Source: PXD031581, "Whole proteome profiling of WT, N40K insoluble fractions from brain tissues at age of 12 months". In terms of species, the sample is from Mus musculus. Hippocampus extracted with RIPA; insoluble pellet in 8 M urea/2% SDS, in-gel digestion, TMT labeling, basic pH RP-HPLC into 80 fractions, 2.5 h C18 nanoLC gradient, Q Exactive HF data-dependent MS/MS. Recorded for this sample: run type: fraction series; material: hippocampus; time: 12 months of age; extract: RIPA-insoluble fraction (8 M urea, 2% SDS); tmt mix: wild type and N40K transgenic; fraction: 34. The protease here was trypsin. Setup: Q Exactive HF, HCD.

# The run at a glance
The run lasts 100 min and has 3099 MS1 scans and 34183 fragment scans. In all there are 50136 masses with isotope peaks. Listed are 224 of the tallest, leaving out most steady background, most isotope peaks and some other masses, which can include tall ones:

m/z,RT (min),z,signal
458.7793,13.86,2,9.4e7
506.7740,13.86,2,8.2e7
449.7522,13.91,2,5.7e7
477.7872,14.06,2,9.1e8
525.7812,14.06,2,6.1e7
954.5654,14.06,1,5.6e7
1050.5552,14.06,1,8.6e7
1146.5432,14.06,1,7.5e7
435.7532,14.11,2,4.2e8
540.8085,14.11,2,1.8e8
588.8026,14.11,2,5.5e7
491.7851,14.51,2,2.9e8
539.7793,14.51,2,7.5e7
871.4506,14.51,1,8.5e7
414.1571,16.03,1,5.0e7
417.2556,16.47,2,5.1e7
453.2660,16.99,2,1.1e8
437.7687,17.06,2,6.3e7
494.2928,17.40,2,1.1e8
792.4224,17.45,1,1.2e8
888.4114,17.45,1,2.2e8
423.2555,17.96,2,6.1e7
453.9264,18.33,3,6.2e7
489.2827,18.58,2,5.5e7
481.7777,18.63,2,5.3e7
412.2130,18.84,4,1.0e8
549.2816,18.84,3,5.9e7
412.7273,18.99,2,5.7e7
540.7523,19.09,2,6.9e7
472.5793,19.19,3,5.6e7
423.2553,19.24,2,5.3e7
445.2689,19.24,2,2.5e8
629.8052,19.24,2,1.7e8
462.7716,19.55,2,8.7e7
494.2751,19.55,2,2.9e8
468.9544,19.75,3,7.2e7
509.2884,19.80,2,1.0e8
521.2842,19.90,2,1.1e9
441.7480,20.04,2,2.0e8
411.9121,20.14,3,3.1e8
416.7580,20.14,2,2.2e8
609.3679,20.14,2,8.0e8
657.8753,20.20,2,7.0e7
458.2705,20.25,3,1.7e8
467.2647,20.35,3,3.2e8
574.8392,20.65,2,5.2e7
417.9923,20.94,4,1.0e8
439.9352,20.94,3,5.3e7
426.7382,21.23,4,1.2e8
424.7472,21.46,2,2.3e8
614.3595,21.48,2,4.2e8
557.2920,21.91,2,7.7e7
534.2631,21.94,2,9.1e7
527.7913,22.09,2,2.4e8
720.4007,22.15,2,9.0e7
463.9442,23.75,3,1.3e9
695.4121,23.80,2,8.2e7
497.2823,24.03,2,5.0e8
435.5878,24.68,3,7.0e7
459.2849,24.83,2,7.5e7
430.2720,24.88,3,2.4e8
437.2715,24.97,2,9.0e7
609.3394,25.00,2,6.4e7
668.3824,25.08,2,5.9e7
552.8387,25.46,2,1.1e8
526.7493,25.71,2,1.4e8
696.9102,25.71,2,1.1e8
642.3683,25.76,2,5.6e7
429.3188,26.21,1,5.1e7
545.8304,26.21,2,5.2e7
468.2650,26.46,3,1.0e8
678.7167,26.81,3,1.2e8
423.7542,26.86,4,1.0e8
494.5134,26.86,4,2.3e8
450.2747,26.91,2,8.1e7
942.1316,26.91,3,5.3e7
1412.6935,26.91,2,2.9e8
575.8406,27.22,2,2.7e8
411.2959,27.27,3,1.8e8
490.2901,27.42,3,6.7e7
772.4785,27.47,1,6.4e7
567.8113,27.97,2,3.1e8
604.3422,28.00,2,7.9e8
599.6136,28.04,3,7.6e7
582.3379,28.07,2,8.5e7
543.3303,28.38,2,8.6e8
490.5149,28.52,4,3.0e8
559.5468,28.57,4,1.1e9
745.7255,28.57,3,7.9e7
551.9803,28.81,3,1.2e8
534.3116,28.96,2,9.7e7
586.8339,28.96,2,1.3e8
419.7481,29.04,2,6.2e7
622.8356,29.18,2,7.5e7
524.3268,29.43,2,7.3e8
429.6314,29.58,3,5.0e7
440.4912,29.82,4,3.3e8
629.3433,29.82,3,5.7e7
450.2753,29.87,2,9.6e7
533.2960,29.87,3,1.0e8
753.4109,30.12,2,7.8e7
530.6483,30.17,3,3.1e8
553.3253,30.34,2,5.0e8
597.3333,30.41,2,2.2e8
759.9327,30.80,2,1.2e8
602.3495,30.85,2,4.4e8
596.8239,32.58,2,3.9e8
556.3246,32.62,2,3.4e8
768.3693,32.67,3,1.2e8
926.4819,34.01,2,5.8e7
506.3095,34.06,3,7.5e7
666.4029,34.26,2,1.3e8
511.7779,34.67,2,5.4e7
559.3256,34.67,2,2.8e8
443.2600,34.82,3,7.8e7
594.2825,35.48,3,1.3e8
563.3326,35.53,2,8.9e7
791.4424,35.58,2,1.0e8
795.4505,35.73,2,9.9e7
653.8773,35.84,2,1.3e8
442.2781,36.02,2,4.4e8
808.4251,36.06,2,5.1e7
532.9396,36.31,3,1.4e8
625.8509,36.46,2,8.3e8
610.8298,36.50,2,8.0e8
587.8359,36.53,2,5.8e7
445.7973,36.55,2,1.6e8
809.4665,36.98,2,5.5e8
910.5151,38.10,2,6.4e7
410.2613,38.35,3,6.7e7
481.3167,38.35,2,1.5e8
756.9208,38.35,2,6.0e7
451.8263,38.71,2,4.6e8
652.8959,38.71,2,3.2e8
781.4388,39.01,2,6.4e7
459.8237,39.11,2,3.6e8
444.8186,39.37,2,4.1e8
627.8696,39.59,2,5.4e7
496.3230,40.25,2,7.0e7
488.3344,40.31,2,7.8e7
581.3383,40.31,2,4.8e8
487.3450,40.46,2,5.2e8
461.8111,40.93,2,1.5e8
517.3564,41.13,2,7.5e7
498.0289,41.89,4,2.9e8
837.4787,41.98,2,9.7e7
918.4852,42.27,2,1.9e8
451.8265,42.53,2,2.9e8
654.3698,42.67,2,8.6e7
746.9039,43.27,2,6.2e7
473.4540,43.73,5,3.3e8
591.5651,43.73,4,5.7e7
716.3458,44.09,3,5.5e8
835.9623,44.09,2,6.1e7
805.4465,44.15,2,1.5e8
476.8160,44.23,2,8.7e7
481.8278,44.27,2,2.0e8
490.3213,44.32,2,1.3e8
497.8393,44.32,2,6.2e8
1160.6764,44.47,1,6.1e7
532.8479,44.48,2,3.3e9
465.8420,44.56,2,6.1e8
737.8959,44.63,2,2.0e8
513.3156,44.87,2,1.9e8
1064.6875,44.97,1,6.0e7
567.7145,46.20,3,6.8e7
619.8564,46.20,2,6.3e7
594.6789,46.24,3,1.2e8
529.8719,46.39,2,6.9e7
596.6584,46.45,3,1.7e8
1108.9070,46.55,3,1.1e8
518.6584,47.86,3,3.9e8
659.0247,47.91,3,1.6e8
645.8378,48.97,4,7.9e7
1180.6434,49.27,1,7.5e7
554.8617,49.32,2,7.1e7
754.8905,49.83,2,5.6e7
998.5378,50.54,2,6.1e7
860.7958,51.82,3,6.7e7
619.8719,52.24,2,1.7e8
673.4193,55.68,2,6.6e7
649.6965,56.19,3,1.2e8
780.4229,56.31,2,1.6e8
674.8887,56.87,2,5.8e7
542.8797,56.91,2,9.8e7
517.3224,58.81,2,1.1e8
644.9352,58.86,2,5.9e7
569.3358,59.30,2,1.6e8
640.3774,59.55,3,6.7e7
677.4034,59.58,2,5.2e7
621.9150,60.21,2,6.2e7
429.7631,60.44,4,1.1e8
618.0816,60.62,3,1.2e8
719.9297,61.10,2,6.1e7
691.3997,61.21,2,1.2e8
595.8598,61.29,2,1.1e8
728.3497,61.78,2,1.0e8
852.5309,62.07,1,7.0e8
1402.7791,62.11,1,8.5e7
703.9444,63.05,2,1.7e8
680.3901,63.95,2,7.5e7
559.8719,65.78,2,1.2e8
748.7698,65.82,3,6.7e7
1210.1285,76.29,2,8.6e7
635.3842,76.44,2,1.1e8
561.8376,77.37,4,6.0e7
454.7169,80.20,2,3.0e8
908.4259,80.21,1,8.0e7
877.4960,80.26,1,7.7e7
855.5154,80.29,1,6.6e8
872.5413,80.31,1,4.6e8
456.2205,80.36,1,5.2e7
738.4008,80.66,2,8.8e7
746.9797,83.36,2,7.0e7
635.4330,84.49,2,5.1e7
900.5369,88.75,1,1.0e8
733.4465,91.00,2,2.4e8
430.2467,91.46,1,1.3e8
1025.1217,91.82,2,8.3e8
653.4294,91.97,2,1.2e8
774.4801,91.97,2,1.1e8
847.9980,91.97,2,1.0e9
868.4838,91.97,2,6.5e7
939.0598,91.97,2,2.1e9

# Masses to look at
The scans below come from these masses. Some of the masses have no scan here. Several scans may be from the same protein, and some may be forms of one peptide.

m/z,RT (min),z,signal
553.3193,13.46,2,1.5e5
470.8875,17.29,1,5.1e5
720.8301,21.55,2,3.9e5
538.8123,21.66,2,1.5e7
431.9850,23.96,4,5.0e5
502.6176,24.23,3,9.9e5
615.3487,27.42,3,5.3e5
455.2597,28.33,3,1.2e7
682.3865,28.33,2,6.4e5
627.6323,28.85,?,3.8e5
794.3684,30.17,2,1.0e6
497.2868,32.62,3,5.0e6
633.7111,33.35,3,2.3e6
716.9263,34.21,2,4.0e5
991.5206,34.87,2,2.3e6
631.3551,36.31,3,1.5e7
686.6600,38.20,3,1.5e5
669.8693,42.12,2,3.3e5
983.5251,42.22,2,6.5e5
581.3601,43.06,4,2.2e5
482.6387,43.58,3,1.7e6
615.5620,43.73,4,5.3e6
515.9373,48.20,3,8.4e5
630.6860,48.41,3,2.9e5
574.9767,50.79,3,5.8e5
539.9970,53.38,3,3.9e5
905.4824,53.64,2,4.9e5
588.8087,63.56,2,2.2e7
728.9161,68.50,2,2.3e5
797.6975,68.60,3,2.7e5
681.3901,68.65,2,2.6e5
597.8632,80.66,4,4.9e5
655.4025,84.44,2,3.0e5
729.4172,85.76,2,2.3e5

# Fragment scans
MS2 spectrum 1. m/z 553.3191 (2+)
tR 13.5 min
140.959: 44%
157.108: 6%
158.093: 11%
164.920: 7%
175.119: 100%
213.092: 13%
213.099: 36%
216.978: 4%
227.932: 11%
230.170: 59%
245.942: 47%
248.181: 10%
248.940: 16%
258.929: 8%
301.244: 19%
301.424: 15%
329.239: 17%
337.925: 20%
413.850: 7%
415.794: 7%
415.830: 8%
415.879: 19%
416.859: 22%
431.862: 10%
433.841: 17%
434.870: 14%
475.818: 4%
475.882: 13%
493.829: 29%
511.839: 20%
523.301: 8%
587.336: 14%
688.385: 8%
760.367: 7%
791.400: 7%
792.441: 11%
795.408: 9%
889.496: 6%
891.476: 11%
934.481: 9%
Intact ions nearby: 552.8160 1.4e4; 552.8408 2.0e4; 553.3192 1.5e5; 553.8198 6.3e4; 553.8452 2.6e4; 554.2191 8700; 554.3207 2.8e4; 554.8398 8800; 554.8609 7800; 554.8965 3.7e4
Ranking: {"[+229.1629]-VSGNTSRR": "98%"}
Source protein: Isoform C1 of Heterogeneous nuclear ribonucleoproteins C1/C2 (Hnrnpc, Q9Z204-2) (or a close relative)
Interpreted peaks: {"157.108": "y1-H2O", "158.093": "y1-NH3", "175.119": "y1", "230.170": "tag ion", "301.244": "a1", "329.239": "b1", "587.336": "b4", "688.385": "b5", "760.367": "y7-NH3"}

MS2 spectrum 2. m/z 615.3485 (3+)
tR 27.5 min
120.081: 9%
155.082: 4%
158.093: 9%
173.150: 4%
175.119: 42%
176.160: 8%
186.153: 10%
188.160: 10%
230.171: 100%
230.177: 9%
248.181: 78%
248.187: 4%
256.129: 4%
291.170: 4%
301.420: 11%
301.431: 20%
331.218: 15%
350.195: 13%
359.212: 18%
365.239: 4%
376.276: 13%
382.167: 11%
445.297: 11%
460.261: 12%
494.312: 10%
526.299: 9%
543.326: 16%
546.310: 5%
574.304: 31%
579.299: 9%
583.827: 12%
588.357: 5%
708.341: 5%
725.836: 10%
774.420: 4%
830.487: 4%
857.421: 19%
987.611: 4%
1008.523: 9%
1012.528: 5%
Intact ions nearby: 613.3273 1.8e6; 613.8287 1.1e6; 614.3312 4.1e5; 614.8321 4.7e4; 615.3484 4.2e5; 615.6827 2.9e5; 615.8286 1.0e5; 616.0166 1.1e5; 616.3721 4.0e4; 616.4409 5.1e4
Ranking: {"[+229.1629]-ETNPADSK[+229.1629]PGTIR": "99%"}
Source protein: Nucleoside diphosphate kinase A (Nme1, P15532) (or a close relative)
Interpreted peaks: {"158.093": "y1-NH3", "175.119": "y1", "230.171": "tag ion", "256.129": "internal PGT", "331.218": "a1", "359.212": "b1", "460.261": "b2", "494.312": "y7^2", "526.299": "y5-NH3", "543.326": "y5", "546.310": "a3", "574.304": "b3", "857.421": "b6", "987.611": "y7"}

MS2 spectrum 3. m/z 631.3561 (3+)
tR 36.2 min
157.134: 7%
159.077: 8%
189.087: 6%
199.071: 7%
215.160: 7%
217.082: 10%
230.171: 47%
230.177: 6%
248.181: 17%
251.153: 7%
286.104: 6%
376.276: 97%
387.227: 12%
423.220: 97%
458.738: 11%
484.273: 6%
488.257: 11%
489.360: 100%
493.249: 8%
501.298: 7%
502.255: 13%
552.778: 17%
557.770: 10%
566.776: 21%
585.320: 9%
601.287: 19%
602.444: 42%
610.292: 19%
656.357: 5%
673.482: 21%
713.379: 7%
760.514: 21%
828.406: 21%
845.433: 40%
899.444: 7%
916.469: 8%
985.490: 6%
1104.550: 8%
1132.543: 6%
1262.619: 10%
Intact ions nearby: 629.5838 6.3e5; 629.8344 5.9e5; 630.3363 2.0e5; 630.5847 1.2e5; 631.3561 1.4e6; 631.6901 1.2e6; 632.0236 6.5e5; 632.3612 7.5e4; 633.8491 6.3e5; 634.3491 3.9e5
Ranking: {"[+229.1629]-RDTAGDASESALLK[+229.1629]": "99%"}
Source protein: Sodium/potassium-transporting ATPase subunit alpha-2 (Atp1a2, Q6PIE5)
Interpreted peaks: {"159.077": "internal AS", "189.087": "internal DT-CO", "199.071": "internal DT-H2O", "217.082": "internal DT", "230.171": "tag ion", "251.153": "b2^2", "376.276": "y1", "423.220": "b6^2", "458.738": "b7^2", "484.273": "b2-NH3", "489.360": "y2", "493.249": "b8-H2O^2", "501.298": "b2", "502.255": "b8^2", "557.770": "b9-H2O^2", "566.776": "b9^2", "585.320": "b3-NH3", "601.287": "b10-H2O^2", "602.444": "y3", "610.292": "b10^2", "656.357": "b4-NH3", "673.482": "y4", "713.379": "b5-NH3", "760.514": "y5", "828.406": "b6-NH3", "845.433": "b6", "899.444": "b7-NH3", "916.469": "b7", "985.490": "b8-H2O", "1104.550": "a9", "1132.543": "b9"}

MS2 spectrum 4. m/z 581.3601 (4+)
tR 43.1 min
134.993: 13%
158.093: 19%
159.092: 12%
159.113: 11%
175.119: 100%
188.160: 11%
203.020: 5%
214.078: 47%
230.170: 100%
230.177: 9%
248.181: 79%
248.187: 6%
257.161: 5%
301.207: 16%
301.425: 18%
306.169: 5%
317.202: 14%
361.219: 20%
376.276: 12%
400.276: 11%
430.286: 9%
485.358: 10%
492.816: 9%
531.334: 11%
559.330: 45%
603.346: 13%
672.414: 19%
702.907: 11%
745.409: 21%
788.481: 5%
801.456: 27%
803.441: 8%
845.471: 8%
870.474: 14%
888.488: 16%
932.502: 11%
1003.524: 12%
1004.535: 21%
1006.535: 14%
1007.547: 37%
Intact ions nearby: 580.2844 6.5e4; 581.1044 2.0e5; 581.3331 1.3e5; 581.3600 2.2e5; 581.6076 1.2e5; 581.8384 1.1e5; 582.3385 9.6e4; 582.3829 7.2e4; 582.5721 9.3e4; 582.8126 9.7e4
Ranking: no confident match

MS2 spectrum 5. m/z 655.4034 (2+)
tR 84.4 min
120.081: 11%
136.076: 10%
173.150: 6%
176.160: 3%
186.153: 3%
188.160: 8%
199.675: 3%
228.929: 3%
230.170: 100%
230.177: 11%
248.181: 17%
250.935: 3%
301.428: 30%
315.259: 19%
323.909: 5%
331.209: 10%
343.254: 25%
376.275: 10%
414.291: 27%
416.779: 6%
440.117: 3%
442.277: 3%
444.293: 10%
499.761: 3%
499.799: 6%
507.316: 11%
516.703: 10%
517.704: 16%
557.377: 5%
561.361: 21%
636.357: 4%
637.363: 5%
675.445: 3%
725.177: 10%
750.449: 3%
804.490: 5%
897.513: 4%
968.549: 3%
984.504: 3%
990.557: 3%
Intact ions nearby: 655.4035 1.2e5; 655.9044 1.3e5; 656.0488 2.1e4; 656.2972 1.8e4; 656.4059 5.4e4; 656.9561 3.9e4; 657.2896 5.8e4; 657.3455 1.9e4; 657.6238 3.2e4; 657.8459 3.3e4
Ranking: {"[+229.1629]-LAFIEMK[+229.1629]": "70%"}
Source protein: Single-pass membrane and coiled-coil domain-containing protein 3 (Smco3, Q8BQM7), if the peptide is right
Interpreted peaks: {"120.081": "imm F", "230.170": "tag ion", "315.259": "a1", "343.254": "b1", "376.275": "y1", "414.291": "b2", "507.316": "y2", "561.361": "b3", "636.357": "y3"}

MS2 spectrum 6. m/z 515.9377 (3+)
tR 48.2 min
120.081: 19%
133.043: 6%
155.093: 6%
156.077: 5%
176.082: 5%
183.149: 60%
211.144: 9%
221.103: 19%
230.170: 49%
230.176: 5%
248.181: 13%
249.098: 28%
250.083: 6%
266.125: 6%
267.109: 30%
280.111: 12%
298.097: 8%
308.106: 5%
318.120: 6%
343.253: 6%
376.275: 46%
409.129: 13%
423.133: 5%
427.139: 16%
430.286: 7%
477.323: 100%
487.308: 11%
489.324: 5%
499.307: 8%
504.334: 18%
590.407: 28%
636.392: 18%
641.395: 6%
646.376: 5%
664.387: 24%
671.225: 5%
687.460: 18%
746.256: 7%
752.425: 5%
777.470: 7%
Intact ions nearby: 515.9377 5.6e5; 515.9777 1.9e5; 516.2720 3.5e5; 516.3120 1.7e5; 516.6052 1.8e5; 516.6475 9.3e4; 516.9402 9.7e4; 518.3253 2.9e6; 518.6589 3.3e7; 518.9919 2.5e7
Ranking: {"EHC[+57.0215]FDGIPITK[+229.1629]": "99%"}
Source protein: Coronin-2B (Coro2b, Q8BH44)
Interpreted peaks: {"120.081": "imm F", "133.043": "imm C(cam)", "183.149": "internal IP-CO", "211.144": "internal IP", "230.170": "tag ion", "249.098": "b2-H2O", "267.109": "b2", "280.111": "internal C[+57.0215]F-CO", "298.097": "internal HC[+57.0215]", "308.106": "internal C[+57.0215]F", "376.275": "y1", "409.129": "b3-H2O", "423.133": "internal C[+57.0215]FD", "427.139": "b3", "477.323": "y2", "590.407": "y3", "671.225": "b5-H2O", "687.460": "y4", "746.256": "b6"}

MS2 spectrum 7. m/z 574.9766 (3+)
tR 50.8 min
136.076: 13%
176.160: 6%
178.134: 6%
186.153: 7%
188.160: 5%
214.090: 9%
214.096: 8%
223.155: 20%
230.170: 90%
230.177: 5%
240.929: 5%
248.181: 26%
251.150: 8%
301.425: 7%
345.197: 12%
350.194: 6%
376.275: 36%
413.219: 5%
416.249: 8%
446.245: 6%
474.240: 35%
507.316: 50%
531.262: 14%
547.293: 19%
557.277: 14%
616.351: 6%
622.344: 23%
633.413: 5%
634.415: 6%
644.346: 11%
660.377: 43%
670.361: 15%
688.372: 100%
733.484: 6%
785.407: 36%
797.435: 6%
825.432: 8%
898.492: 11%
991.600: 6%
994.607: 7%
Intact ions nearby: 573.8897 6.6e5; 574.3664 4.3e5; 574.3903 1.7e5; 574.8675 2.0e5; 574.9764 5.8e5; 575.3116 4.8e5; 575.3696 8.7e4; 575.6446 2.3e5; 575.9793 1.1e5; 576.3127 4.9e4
Ranking: {"[+229.1629]-DETIHIYDMK[+229.1629]": "99%"}
Source protein: p21-activated protein kinase-interacting protein 1 (Pak1ip1, Q9DCE5)
Interpreted peaks: {"136.076": "imm Y", "223.155": "internal IH-CO", "230.170": "tag ion", "251.150": "internal IH", "345.197": "b1", "376.275": "y1", "413.219": "b5^2", "446.245": "a2", "474.240": "b2", "507.316": "y2", "547.293": "a3", "557.277": "b3-H2O", "622.344": "y3", "660.377": "a4", "670.361": "b4-H2O", "688.372": "b4", "785.407": "y4", "797.435": "a5", "825.432": "b5", "898.492": "y5"}

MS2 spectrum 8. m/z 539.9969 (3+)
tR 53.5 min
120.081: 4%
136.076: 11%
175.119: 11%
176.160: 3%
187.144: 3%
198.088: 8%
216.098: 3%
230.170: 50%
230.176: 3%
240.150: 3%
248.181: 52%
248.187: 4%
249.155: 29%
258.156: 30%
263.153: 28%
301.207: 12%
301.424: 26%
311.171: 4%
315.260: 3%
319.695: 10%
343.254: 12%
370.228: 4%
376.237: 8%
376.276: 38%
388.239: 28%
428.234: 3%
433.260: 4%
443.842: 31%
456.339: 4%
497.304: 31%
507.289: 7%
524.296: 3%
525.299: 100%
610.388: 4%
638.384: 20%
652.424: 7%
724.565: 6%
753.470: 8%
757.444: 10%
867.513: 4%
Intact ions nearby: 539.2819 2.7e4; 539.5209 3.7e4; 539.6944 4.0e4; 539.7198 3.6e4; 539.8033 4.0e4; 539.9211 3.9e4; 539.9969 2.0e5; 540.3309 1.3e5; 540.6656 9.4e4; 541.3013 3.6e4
Ranking: {"[+229.1629]-ASHLLNTLYK[+229.1629]": "99%"}
Source protein: Gamma-tubulin complex component 5 (Tubgcp5, Q8BKN5)
Interpreted peaks: {"136.076": "imm Y", "198.088": "internal NT-H2O", "216.098": "internal NT", "230.170": "tag ion", "263.153": "b3^2", "301.207": "b1", "319.695": "b4^2", "370.228": "b2-H2O", "376.237": "b5^2", "376.276": "y1", "388.239": "b2", "433.260": "b6^2", "497.304": "a3", "507.289": "b3-H2O", "525.299": "b3", "610.388": "a4", "638.384": "b4", "652.424": "y3", "753.470": "y4", "867.513": "y5"}

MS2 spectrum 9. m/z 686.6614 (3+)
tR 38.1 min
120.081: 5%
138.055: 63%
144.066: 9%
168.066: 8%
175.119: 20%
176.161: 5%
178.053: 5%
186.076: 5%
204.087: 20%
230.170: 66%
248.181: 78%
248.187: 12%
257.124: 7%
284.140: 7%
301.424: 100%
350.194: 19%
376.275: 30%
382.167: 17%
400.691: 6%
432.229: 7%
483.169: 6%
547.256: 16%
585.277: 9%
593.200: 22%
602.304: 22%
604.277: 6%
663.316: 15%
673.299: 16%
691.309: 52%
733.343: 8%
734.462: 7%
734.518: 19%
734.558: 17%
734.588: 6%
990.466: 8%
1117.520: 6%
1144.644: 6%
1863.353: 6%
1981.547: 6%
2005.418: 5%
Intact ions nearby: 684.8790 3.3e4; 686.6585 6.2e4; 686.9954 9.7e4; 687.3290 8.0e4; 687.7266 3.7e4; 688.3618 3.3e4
Ranking: {"[+229.1629]-SDDGSHLQQQMPWGSR": "99%"}
Source protein: DENN domain containing 4A (Dennd4a, E9Q8V6)
Interpreted peaks: {"175.119": "y1", "230.170": "tag ion", "432.229": "b2", "547.256": "b3", "585.277": "y5-NH3", "602.304": "y5", "604.277": "b4", "663.316": "b10^2", "673.299": "b5-H2O", "691.309": "b5", "733.343": "y6", "1117.520": "y9"}

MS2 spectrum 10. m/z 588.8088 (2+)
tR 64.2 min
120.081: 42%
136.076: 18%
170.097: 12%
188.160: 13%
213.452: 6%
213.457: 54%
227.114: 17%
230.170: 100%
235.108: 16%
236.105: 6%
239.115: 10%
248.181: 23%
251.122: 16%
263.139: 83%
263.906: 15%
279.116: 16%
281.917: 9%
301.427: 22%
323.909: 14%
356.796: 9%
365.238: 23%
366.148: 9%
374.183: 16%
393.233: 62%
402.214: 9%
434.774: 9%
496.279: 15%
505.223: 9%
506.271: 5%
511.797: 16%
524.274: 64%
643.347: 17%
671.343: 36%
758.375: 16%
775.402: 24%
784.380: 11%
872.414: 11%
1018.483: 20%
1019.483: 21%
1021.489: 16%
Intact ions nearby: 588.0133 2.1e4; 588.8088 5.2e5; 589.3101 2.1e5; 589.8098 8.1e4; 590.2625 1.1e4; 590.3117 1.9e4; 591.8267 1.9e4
Ranking: {"[+229.1629]-YMFSRPF": "90%"}
Source protein: Large ribosomal subunit protein eL21 (Rpl21, O09167)
Interpreted peaks: {"120.081": "imm F", "136.076": "imm Y", "230.170": "tag ion", "235.108": "internal FS", "251.122": "internal MF-CO", "263.139": "y2", "279.116": "internal MF", "365.238": "a1", "366.148": "internal MFS", "393.233": "b1", "402.214": "y3-NH3", "496.279": "a2", "506.271": "y4", "524.274": "b2", "643.347": "a3", "671.343": "b3", "758.375": "b4", "784.380": "y6"}

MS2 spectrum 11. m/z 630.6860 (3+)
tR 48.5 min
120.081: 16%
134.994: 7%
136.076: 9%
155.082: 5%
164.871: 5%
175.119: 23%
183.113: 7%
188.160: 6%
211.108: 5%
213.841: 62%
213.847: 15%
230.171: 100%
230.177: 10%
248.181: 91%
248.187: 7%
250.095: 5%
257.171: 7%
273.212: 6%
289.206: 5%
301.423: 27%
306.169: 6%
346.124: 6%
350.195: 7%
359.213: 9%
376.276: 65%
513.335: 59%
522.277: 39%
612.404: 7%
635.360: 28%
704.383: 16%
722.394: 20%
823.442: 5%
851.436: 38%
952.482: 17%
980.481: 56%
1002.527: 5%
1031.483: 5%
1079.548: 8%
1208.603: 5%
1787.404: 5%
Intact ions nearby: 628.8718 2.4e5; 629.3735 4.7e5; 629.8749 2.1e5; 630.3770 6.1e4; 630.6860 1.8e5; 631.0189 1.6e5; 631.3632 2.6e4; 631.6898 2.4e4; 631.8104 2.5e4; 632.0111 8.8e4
Ranking: {"[+229.1629]-EYLSEEVQAVHK[+229.1629]": "99%"}
Source protein: Ubiquitin carboxyl-terminal hydrolase 39 (Usp39, Q3TIX9)
Interpreted peaks: {"136.076": "imm Y", "230.171": "tag ion", "257.171": "y2^2", "346.124": "internal SEE", "359.213": "b1", "376.276": "y1", "513.335": "y2", "522.277": "b2", "612.404": "y3", "635.360": "b3", "704.383": "b4-H2O", "722.394": "b4", "823.442": "a5", "851.436": "b5", "952.482": "a6", "980.481": "b6", "1079.548": "b7"}

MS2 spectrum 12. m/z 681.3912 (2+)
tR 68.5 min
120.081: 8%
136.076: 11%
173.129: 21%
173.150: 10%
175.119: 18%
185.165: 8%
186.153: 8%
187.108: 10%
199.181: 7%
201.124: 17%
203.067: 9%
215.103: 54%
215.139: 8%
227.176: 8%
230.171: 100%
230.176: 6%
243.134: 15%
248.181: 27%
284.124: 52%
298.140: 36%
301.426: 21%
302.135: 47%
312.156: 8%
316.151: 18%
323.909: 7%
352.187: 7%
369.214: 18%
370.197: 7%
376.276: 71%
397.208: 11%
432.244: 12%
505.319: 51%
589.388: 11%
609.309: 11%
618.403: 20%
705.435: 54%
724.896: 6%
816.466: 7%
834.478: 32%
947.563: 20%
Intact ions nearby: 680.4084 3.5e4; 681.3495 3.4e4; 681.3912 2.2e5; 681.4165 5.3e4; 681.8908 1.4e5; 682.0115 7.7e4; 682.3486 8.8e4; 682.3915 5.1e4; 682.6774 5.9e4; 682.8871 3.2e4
Ranking: {"VDSLLESLEK[+229.1629]": "99%"}
Source protein: Isoform C1 of Heterogeneous nuclear ribonucleoproteins C1/C2 (Hnrnpc, Q9Z204-2) (or a close relative)
Interpreted peaks: {"173.129": "internal SL-CO", "187.108": "a2", "199.181": "internal LL-CO", "201.124": "internal SL", "203.067": "internal DS", "215.103": "b2", "215.139": "internal LE-CO", "227.176": "internal LL", "230.171": "tag ion", "243.134": "internal LE", "284.124": "b3-H2O", "298.140": "internal DSL-H2O", "302.135": "b3", "316.151": "internal DSL", "376.276": "y1", "397.208": "b4-H2O", "505.319": "y2", "618.403": "y3", "705.435": "y4", "816.466": "y5-H2O", "834.478": "y5", "947.563": "y6"}

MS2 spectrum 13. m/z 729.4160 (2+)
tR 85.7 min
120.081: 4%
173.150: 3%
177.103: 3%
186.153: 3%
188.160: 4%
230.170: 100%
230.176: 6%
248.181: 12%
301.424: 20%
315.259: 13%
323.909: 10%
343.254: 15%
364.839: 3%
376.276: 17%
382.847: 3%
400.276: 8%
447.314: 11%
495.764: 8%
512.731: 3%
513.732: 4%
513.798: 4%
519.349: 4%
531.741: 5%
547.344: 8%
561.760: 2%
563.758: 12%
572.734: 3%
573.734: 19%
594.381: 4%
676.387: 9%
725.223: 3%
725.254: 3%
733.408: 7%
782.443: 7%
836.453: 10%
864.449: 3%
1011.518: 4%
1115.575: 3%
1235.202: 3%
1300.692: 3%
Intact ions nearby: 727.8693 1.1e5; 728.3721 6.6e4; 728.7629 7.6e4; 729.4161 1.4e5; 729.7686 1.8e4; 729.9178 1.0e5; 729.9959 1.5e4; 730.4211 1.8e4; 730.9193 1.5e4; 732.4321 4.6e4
Ranking: {"[+229.1629]-IGFEGMFAK[+229.1629]": "99%"}
Source protein: E3 SUMO-protein ligase RanBP2 (Ranbp2, Q9ERU9)
Interpreted peaks: {"120.081": "imm F", "230.170": "tag ion", "315.259": "a1", "343.254": "b1", "376.276": "y1", "400.276": "b2", "447.314": "y2", "519.349": "a3", "547.344": "b3", "594.381": "y3", "676.387": "b4", "733.408": "b5", "782.443": "y5", "836.453": "a6", "864.449": "b6", "1011.518": "b7", "1115.575": "y8"}

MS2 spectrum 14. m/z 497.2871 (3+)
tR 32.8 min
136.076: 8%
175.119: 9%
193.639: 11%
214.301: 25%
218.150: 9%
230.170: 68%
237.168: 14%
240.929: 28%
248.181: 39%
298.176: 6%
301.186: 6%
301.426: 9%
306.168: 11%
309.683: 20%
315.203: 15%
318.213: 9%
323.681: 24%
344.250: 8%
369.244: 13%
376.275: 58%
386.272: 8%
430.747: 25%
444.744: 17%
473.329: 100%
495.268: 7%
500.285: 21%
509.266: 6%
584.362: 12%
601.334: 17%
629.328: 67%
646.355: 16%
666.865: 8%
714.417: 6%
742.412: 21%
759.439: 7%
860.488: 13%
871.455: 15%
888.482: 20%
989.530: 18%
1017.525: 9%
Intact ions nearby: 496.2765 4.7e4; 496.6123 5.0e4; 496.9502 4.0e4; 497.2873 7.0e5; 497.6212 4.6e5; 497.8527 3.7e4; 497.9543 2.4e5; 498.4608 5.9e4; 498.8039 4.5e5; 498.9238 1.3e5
Ranking: {"[+229.1629]-RMEIEEPK[+229.1629]": "99%"}
Source protein: GTP-binding protein 4 (Gtpbp4, Q99ME9)
Interpreted peaks: {"193.639": "b1^2", "230.170": "tag ion", "237.168": "y2^2", "323.681": "b3^2", "376.275": "y1", "386.272": "b1", "444.744": "b5^2", "473.329": "y2", "500.285": "b2-NH3", "509.266": "b6^2", "584.362": "y3-H2O", "629.328": "b3-NH3", "646.355": "b3", "742.412": "b4-NH3", "759.439": "b4", "860.488": "a5", "871.455": "b5-NH3", "888.482": "b5", "989.530": "a6", "1017.525": "b6"}

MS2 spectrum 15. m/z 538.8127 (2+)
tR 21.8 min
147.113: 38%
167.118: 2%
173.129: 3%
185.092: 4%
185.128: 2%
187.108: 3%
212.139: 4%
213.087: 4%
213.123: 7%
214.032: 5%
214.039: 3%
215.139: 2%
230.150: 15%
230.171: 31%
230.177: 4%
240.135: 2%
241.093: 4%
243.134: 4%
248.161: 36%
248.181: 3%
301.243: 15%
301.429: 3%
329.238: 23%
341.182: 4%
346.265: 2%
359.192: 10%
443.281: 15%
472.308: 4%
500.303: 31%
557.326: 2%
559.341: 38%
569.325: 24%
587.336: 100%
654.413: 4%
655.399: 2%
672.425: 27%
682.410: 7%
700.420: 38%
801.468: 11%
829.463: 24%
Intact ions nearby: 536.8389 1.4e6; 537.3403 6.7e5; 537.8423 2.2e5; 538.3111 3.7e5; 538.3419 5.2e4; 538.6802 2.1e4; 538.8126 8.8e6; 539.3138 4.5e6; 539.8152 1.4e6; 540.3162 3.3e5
Ranking: {"[+229.1629]-M[+15.9949]LPAIMR": "80%"}
Source protein: Nedd4 family interacting protein 1 (Ndfip1, A0A494BAA4), if the peptide is right
Interpreted peaks: {"230.171": "tag ion", "559.341": "a3", "569.325": "b3-H2O", "587.336": "b3", "700.420": "y6"}

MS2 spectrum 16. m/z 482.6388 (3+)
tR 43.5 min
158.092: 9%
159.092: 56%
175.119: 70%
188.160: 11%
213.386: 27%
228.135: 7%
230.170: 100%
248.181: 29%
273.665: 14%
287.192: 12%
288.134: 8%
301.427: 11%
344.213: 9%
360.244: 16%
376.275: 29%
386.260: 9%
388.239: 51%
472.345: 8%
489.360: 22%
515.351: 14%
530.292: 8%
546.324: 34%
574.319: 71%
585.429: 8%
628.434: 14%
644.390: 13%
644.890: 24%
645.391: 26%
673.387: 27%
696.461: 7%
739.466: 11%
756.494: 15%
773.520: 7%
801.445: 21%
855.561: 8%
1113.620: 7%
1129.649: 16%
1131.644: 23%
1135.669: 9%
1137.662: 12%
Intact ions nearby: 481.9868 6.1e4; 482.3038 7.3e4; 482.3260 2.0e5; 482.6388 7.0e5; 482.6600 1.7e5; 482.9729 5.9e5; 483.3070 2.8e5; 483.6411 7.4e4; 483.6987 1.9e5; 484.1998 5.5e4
Ranking: {"[+229.1629]-GTWVQLK[+229.1629]R": "99%"}
Source protein: Large ribosomal subunit protein eL21 (Rpl21, O09167)
Interpreted peaks: {"158.092": "y1-NH3", "159.092": "imm W", "175.119": "y1", "228.135": "internal VQ", "230.170": "tag ion", "287.192": "b1", "288.134": "internal TW", "360.244": "a2", "388.239": "b2", "515.351": "y2-NH3", "546.324": "a3", "574.319": "b3", "628.434": "y3-NH3", "645.391": "a4", "673.387": "b4", "756.494": "y4-NH3", "773.520": "y4", "801.445": "b5", "855.561": "y5-NH3"}

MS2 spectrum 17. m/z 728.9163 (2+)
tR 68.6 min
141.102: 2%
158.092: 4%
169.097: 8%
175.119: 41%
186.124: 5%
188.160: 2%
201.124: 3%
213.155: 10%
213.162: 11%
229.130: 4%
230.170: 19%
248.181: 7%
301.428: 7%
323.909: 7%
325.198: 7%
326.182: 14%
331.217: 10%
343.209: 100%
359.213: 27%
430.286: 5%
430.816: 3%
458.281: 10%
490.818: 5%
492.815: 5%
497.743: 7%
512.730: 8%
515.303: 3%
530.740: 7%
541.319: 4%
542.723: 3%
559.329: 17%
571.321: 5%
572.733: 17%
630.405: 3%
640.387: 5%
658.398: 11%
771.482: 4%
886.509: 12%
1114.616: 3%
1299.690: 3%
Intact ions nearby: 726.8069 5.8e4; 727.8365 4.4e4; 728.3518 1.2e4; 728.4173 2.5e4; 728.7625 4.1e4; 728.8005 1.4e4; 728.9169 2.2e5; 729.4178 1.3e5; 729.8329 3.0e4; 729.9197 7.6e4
Ranking: {"[+229.1629]-EVTVLDLDPAR": "99%"}
Source protein: Tenascin XB (Tnxb, A0A5F8MPH8)
Interpreted peaks: {"141.102": "internal PA-CO", "158.092": "y1-NH3", "169.097": "internal PA", "175.119": "y1", "201.124": "internal VT", "213.162": "internal VL", "229.130": "y2-NH3", "230.170": "tag ion", "325.198": "y3-H2O", "326.182": "y3-NH3", "331.217": "a1", "343.209": "y3", "359.213": "b1", "430.286": "a2", "458.281": "b2", "541.319": "b3-H2O", "559.329": "b3", "571.321": "y5", "630.405": "a4", "640.387": "b4-H2O", "658.398": "b4", "771.482": "b5", "886.509": "b6", "1114.616": "b8"}

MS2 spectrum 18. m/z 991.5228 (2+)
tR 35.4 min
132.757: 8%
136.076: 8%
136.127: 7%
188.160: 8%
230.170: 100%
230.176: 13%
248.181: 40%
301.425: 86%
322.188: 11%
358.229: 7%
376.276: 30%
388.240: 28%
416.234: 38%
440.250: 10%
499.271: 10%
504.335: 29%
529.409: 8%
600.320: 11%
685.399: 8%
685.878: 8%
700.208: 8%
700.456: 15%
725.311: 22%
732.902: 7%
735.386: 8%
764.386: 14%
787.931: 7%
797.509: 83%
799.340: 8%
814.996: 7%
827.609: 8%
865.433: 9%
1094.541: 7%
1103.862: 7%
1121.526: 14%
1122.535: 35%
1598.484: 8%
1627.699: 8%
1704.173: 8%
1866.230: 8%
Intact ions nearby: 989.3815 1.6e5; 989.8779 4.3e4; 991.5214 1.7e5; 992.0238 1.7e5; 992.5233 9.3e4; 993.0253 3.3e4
Ranking: {"[+229.1629]-GEM[+15.9949]TYTQEPPVQK[+229.1629]": "90%"}
Source protein: Oxysterol-binding protein-related protein 3 (Osbpl3, Q9DBS9)
Interpreted peaks: {"136.076": "imm Y", "230.170": "tag ion", "376.276": "y1", "388.240": "a2", "416.234": "b2", "499.271": "b3-CH4SO", "504.335": "y2", "600.320": "b4-CH4SO", "700.456": "y4", "797.509": "y5", "1121.526": "b8-CH4SO"}

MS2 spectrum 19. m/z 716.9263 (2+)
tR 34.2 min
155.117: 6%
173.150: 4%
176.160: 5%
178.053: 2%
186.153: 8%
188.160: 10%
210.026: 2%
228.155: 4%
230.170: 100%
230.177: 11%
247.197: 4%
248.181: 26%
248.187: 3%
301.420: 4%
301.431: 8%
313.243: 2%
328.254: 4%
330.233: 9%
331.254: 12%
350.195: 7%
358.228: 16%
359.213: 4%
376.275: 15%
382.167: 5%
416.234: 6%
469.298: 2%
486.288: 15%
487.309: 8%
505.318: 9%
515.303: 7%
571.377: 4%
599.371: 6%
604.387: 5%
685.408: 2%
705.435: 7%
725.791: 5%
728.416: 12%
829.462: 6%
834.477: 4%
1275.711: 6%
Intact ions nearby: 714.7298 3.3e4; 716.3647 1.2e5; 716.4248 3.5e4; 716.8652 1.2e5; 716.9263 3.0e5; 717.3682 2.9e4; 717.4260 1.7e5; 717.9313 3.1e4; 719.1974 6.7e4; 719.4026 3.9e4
Ranking: {"[+229.1629]-QQLETVEK[+229.1629]": "99%"}
Source protein: Nuclear mitotic apparatus protein 1 (Numa1, E9Q7G0)
Interpreted peaks: {"230.170": "tag ion", "330.233": "a1", "358.228": "b1", "376.275": "y1", "486.288": "b2", "487.309": "y2-H2O", "505.318": "y2", "571.377": "a3", "599.371": "b3", "604.387": "y3", "705.435": "y4", "728.416": "b4", "829.462": "b5", "834.477": "y5"}

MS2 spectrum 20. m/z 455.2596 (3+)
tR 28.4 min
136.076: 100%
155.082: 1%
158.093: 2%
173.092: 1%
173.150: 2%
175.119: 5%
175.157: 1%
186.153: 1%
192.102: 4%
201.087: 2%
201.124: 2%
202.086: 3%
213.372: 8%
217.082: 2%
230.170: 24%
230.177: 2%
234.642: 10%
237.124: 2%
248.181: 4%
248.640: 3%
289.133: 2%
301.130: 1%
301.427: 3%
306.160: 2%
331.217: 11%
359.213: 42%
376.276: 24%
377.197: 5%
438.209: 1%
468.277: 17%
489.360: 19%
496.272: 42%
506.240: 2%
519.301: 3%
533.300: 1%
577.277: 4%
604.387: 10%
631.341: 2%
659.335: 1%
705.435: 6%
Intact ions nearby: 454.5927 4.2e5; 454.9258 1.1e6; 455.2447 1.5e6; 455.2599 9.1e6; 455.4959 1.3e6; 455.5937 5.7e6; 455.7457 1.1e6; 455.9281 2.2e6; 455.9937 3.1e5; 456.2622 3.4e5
Ranking: {"[+229.1629]-EHYTDLK[+229.1629]": "99%"}
Source protein: Nucleoside diphosphate kinase A (Nme1, P15532)
Interpreted peaks: {"136.076": "imm Y", "217.082": "internal TD", "230.170": "tag ion", "248.640": "b2^2", "301.130": "internal HY", "331.217": "a1", "359.213": "b1", "376.276": "y1", "438.209": "b5^2", "468.277": "a2", "489.360": "y2", "496.272": "b2", "604.387": "y3", "631.341": "a3", "659.335": "b3", "705.435": "y4"}

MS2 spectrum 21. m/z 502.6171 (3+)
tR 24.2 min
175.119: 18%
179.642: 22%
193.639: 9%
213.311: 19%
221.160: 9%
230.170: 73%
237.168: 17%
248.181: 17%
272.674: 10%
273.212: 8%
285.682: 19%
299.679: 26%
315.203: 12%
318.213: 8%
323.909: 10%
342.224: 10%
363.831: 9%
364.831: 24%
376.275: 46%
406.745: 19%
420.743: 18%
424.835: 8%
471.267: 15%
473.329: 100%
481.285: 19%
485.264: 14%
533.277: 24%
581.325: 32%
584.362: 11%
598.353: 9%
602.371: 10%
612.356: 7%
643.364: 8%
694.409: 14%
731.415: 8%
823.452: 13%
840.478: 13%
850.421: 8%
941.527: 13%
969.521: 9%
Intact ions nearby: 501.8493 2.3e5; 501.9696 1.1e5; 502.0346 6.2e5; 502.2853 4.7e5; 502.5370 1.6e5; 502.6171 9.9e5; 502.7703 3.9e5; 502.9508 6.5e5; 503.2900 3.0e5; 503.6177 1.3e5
Compared with scan 14, this peptide measures about 15.99 Da heavier. Shared peaks include scan 14's b1^2, y1, y2 and y2^2.
Ranking: {"[+229.1629]-RM[+15.9949]EIEEPK[+229.1629]": "99%"}
Source protein: GTP-binding protein 4 (Gtpbp4, Q99ME9)
Interpreted peaks: {"193.639": "b1^2", "230.170": "tag ion", "237.168": "y2^2", "376.275": "y1", "473.329": "y2", "481.285": "p-CH4SO^3", "584.362": "y3-H2O", "598.353": "b3-CH4SO", "602.371": "y3", "731.415": "y4", "840.478": "b5-CH4SO", "969.521": "b6-CH4SO"}

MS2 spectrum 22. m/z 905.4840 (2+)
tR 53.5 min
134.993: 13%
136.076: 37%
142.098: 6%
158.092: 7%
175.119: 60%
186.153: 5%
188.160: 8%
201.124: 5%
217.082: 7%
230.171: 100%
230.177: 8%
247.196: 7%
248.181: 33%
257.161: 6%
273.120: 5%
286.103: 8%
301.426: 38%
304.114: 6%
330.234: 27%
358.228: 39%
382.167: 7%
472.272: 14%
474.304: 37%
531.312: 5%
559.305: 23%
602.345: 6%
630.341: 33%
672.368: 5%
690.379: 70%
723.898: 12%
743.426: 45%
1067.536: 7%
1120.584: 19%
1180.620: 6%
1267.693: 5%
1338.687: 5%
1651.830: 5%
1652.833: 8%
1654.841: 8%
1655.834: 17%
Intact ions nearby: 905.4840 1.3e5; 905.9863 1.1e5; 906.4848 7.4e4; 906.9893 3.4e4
Ranking: {"[+229.1629]-QNSALYVDSESLVR": "99%"}
Source protein: Cell death regulator Aven (Aven, Q9D9K3)
Interpreted peaks: {"136.076": "imm Y", "158.092": "y1-NH3", "175.119": "y1", "201.124": "internal SL", "217.082": "internal SE", "230.171": "tag ion", "257.161": "y2-NH3", "273.120": "internal NSA", "286.103": "internal SES-H2O", "304.114": "internal SES", "330.234": "a1", "358.228": "b1", "472.272": "b2", "474.304": "y4", "531.312": "a3", "559.305": "b3", "602.345": "a4", "630.341": "b4", "672.368": "y6-H2O", "690.379": "y6", "743.426": "b5", "1067.536": "y9", "1120.584": "b8", "1180.620": "y10", "1338.687": "y12"}

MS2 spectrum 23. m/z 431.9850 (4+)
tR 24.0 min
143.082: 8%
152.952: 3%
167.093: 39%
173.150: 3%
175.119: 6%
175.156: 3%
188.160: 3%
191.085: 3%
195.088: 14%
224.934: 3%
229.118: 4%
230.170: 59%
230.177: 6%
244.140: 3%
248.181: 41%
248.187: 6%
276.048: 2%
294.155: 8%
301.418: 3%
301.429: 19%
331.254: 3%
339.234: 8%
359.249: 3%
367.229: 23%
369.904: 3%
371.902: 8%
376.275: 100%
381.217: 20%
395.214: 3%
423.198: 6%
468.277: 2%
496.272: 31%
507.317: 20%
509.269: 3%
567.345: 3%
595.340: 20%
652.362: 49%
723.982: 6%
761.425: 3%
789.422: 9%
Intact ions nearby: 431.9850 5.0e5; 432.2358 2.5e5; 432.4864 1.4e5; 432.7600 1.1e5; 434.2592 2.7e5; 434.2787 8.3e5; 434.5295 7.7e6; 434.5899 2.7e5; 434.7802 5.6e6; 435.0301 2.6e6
Ranking: {"[+229.1629]-HEVGHIDNSMK[+229.1629]": "99%"}
Source protein: Endoplasmic reticulum-Golgi intermediate compartment protein 1 (Ergic1, Q9DC16)
Interpreted peaks: {"167.093": "internal GH-CO", "195.088": "internal GH", "229.118": "internal EV", "230.170": "tag ion", "294.155": "internal VGH", "339.234": "a1", "359.249": "y1-NH3", "367.229": "b1", "376.275": "y1", "395.214": "b5^2", "423.198": "internal EVGH", "468.277": "a2", "496.272": "b2", "507.317": "y2", "509.269": "b7^2", "567.345": "a3", "595.340": "b3", "652.362": "b4", "761.425": "a5", "789.422": "b5"}

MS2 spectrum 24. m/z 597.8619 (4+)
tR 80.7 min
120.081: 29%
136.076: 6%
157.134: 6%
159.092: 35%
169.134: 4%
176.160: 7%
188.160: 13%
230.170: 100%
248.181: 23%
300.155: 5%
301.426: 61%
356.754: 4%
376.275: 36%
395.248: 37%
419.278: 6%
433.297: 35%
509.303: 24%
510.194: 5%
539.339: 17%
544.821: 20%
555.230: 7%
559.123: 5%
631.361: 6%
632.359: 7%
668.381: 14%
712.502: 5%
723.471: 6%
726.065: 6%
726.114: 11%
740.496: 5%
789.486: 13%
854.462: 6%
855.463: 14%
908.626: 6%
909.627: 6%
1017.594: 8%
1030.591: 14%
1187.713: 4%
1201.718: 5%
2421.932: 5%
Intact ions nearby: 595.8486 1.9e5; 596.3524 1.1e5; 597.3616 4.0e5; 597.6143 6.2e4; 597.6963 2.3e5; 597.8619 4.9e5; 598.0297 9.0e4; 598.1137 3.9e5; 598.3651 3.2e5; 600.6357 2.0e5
Ranking: {"[+229.1629]-K[+229.1629]SDVEAIFSK[+229.1629]YGK[+229.1629]": "99%"}
Source protein: Isoform C1 of Heterogeneous nuclear ribonucleoproteins C1/C2 (Hnrnpc, Q9Z204-2) (or a close relative)
Interpreted peaks: {"120.081": "imm F", "136.076": "imm Y", "230.170": "tag ion", "300.155": "internal VEA", "376.275": "y1", "395.248": "b3^2", "433.297": "y2", "509.303": "b5^2", "544.821": "b6^2", "789.486": "b3", "1017.594": "b5", "1187.713": "y6", "1201.718": "b7"}

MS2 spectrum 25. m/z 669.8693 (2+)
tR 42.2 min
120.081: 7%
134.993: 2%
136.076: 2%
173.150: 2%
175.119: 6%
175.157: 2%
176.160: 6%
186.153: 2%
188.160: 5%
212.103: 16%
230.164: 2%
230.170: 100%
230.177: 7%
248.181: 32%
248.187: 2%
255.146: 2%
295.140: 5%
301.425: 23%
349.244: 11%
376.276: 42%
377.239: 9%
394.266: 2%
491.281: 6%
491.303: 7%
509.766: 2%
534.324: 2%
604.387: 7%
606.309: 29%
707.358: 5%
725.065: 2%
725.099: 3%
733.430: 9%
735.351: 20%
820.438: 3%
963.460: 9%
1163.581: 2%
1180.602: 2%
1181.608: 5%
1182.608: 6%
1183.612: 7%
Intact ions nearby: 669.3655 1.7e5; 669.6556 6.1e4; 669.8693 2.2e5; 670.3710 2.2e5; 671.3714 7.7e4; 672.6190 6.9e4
Ranking: {"[+229.1629]-FNDEIDK[+229.1629]": "99%"}
Source protein: Dual 3',5'-cyclic-AMP and -GMP phosphodiesterase 11A (Pde11a, P0C1Q2)
Interpreted peaks: {"120.081": "imm F", "230.170": "tag ion", "349.244": "a1", "376.276": "y1", "377.239": "b1", "491.281": "b2", "491.303": "y2", "604.387": "y3", "606.309": "b3", "707.358": "a4", "733.430": "y4", "735.351": "b4", "963.460": "b6"}

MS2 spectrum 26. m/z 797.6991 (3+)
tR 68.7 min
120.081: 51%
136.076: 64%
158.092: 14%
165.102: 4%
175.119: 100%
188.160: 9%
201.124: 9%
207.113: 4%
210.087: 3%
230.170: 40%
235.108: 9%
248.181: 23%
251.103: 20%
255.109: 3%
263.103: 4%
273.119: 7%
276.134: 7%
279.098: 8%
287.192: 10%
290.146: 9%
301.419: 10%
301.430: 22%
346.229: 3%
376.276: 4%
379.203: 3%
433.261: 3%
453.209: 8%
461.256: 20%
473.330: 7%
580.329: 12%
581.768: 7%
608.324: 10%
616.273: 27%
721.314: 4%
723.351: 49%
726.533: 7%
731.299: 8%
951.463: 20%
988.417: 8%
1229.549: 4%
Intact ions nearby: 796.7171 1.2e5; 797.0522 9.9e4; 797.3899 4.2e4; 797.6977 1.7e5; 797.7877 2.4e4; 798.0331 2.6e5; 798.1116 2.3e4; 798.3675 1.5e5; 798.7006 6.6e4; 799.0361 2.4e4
Ranking: {"[+229.1629]-GSSFDLDYDFQRDYYDR": "99%"}
Source protein: Isoform C1 of Heterogeneous nuclear ribonucleoproteins C1/C2 (Hnrnpc, Q9Z204-2)
Interpreted peaks: {"120.081": "imm F", "136.076": "imm Y", "158.092": "y1-NH3", "175.119": "y1", "207.113": "internal SF-CO", "230.170": "tag ion", "235.108": "internal SF", "251.103": "internal DY-CO", "263.103": "internal FD", "273.119": "y2-NH3", "276.134": "internal FQ", "279.098": "internal DY", "287.192": "b1", "290.146": "y2", "346.229": "a2", "433.261": "a3", "453.209": "y3", "461.256": "b3", "580.329": "a4", "581.768": "y8^2", "608.324": "b4", "616.273": "y4", "723.351": "b5", "731.299": "y5", "951.463": "b7", "1229.549": "b9"}

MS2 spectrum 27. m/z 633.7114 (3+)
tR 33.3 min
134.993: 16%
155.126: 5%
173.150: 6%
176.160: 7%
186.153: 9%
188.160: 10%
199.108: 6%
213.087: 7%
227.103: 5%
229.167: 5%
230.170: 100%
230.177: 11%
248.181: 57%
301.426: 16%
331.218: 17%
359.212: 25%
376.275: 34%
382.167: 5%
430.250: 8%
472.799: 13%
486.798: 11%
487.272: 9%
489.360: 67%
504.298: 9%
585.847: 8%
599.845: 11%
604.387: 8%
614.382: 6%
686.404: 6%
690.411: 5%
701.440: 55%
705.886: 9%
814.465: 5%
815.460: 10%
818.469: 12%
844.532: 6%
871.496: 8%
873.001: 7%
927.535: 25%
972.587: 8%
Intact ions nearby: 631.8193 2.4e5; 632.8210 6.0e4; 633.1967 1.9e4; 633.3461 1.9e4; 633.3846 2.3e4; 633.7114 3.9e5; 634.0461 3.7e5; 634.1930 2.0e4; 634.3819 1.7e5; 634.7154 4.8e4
Ranking: {"[+229.1629]-EAGK[+229.1629]QPEPDLK[+229.1629]": "99%"}
Source protein: Inter-alpha-trypsin inhibitor heavy chain H5 (Itih5, Q8BJD1)
Interpreted peaks: {"199.108": "internal PE-CO", "213.087": "internal PD", "227.103": "internal PE", "230.170": "tag ion", "331.218": "a1", "359.212": "b1", "376.275": "y1", "430.250": "b2", "486.798": "b5^2", "487.272": "b3", "489.360": "y2", "599.845": "b7^2", "604.387": "y3", "614.382": "internal AGK[+229.1629]Q", "701.440": "y4", "705.886": "b9^2", "844.532": "b4", "927.535": "y6", "972.587": "b5"}

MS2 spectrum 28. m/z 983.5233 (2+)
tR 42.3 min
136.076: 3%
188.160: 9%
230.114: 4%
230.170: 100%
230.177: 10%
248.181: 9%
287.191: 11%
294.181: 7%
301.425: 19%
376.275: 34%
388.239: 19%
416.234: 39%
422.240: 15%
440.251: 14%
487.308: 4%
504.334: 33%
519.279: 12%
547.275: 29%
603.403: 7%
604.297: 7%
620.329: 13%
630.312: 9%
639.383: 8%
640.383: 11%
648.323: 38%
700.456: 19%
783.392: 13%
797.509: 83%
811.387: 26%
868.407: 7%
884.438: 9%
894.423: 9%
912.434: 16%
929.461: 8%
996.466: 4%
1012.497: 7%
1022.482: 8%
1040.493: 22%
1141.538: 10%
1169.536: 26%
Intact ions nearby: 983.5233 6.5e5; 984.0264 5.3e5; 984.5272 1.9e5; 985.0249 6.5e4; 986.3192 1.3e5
Compared with scan 18, the neutral mass is about 16.00 Da lighter. Recurring here: scan 18's b2, y1, y2, y4 and y5.
Ranking: {"[+229.1629]-GEMTYTQEPPVQK[+229.1629]": "99%"}
Source protein: Oxysterol-binding protein-related protein 3 (Osbpl3, Q9DBS9)
Interpreted peaks: {"136.076": "imm Y", "230.114": "internal TQ", "230.170": "tag ion", "287.191": "b1", "294.181": "internal PPV", "376.275": "y1", "388.239": "a2", "416.234": "b2", "422.240": "internal PPVQ", "487.308": "y2-NH3", "504.334": "y2", "519.279": "a3", "547.275": "b3", "603.403": "y3", "620.329": "a4", "630.312": "b4-H2O", "648.323": "b4", "700.456": "y4", "783.392": "a5", "797.509": "y5", "811.387": "b5", "884.438": "a6", "894.423": "b6-H2O", "912.434": "b6", "1012.497": "a7", "1022.482": "b7-H2O", "1040.493": "b7", "1141.538": "a8", "1169.536": "b8"}

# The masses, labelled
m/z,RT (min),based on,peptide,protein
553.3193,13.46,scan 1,[+229.1629]-VSGNTSRR,Hnrnpc (or a close relative)
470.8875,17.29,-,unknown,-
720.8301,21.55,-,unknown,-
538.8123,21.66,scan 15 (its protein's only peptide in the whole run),[+229.1629]-M[+15.9949]LPAIMR (uncertain),"Ndfip1, if the peptide is right (rests on one peptide)"
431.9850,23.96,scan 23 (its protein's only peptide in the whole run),[+229.1629]-HEVGHIDNSMK[+229.1629],Ergic1 (rests on one peptide)
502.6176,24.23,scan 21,[+229.1629]-RM[+15.9949]EIEEPK[+229.1629],Gtpbp4
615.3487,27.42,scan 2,[+229.1629]-ETNPADSK[+229.1629]PGTIR,Nme1 (or a close relative)
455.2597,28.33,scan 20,[+229.1629]-EHYTDLK[+229.1629],Nme1
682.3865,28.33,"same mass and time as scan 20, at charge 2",[+229.1629]-EHYTDLK[+229.1629],Nme1
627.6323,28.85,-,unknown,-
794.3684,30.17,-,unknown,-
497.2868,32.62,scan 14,[+229.1629]-RMEIEEPK[+229.1629],Gtpbp4
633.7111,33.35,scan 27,[+229.1629]-EAGK[+229.1629]QPEPDLK[+229.1629],Itih5
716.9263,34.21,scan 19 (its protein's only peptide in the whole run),[+229.1629]-QQLETVEK[+229.1629],Numa1 (rests on one peptide)
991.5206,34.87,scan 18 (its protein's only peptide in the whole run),[+229.1629]-GEM[+15.9949]TYTQEPPVQK[+229.1629],Osbpl3 (rests on one peptide)
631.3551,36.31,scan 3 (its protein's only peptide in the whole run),[+229.1629]-RDTAGDASESALLK[+229.1629],Atp1a2 (rests on one peptide)
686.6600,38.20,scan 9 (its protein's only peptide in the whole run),[+229.1629]-SDDGSHLQQQMPWGSR,Dennd4a (rests on one peptide)
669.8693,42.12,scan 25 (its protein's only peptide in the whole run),[+229.1629]-FNDEIDK[+229.1629],Pde11a (rests on one peptide)
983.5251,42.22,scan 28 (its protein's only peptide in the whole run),[+229.1629]-GEMTYTQEPPVQK[+229.1629],Osbpl3 (rests on one peptide)
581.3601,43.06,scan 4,unknown,-
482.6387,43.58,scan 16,[+229.1629]-GTWVQLK[+229.1629]R,Rpl21
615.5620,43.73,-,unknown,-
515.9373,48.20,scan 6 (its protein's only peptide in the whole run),EHC[+57.0215]FDGIPITK[+229.1629],Coro2b (rests on one peptide)
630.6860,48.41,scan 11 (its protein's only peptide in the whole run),[+229.1629]-EYLSEEVQAVHK[+229.1629],Usp39 (rests on one peptide)
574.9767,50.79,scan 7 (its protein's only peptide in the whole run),[+229.1629]-DETIHIYDMK[+229.1629],Pak1ip1 (rests on one peptide)
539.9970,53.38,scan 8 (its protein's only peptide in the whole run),[+229.1629]-ASHLLNTLYK[+229.1629],Tubgcp5 (rests on one peptide)
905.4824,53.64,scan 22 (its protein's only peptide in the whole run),[+229.1629]-QNSALYVDSESLVR,Aven (rests on one peptide)
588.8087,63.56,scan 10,[+229.1629]-YMFSRPF,Rpl21
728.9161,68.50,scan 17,[+229.1629]-EVTVLDLDPAR,Tnxb
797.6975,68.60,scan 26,[+229.1629]-GSSFDLDYDFQRDYYDR,Hnrnpc
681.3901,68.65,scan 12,VDSLLESLEK[+229.1629],Hnrnpc (or a close relative)
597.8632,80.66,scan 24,[+229.1629]-K[+229.1629]SDVEAIFSK[+229.1629]YGK[+229.1629],Hnrnpc (or a close relative)
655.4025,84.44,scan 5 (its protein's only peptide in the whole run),[+229.1629]-LAFIEMK[+229.1629] (uncertain),"Smco3, if the peptide is right (rests on one peptide)"
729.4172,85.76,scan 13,[+229.1629]-IGFEGMFAK[+229.1629],Ranbp2

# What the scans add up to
- Scans 1, 12, 24 and 26: 4 peptides of Isoform C1 of Heterogeneous nuclear ribonucleoproteins C1/C2 (Hnrnpc, Q9Z204-2). These scans cover residues 30-42, 106-122, 148-155 and 195-204 of its 300 residues. 3 of the peptides could also come from a close relative.
- Scans 2 and 20: 2 peptides of Nucleoside diphosphate kinase A (Nme1, P15532). These scans cover residues 50-56 and 93-105 of its 152 residues. 1 of the peptides could also come from a close relative.
- Scans 10 and 16: 2 peptides of Large ribosomal subunit protein eL21 (Rpl21, O09167). These scans cover residues 13-19 and 123-130 of its 160 residues.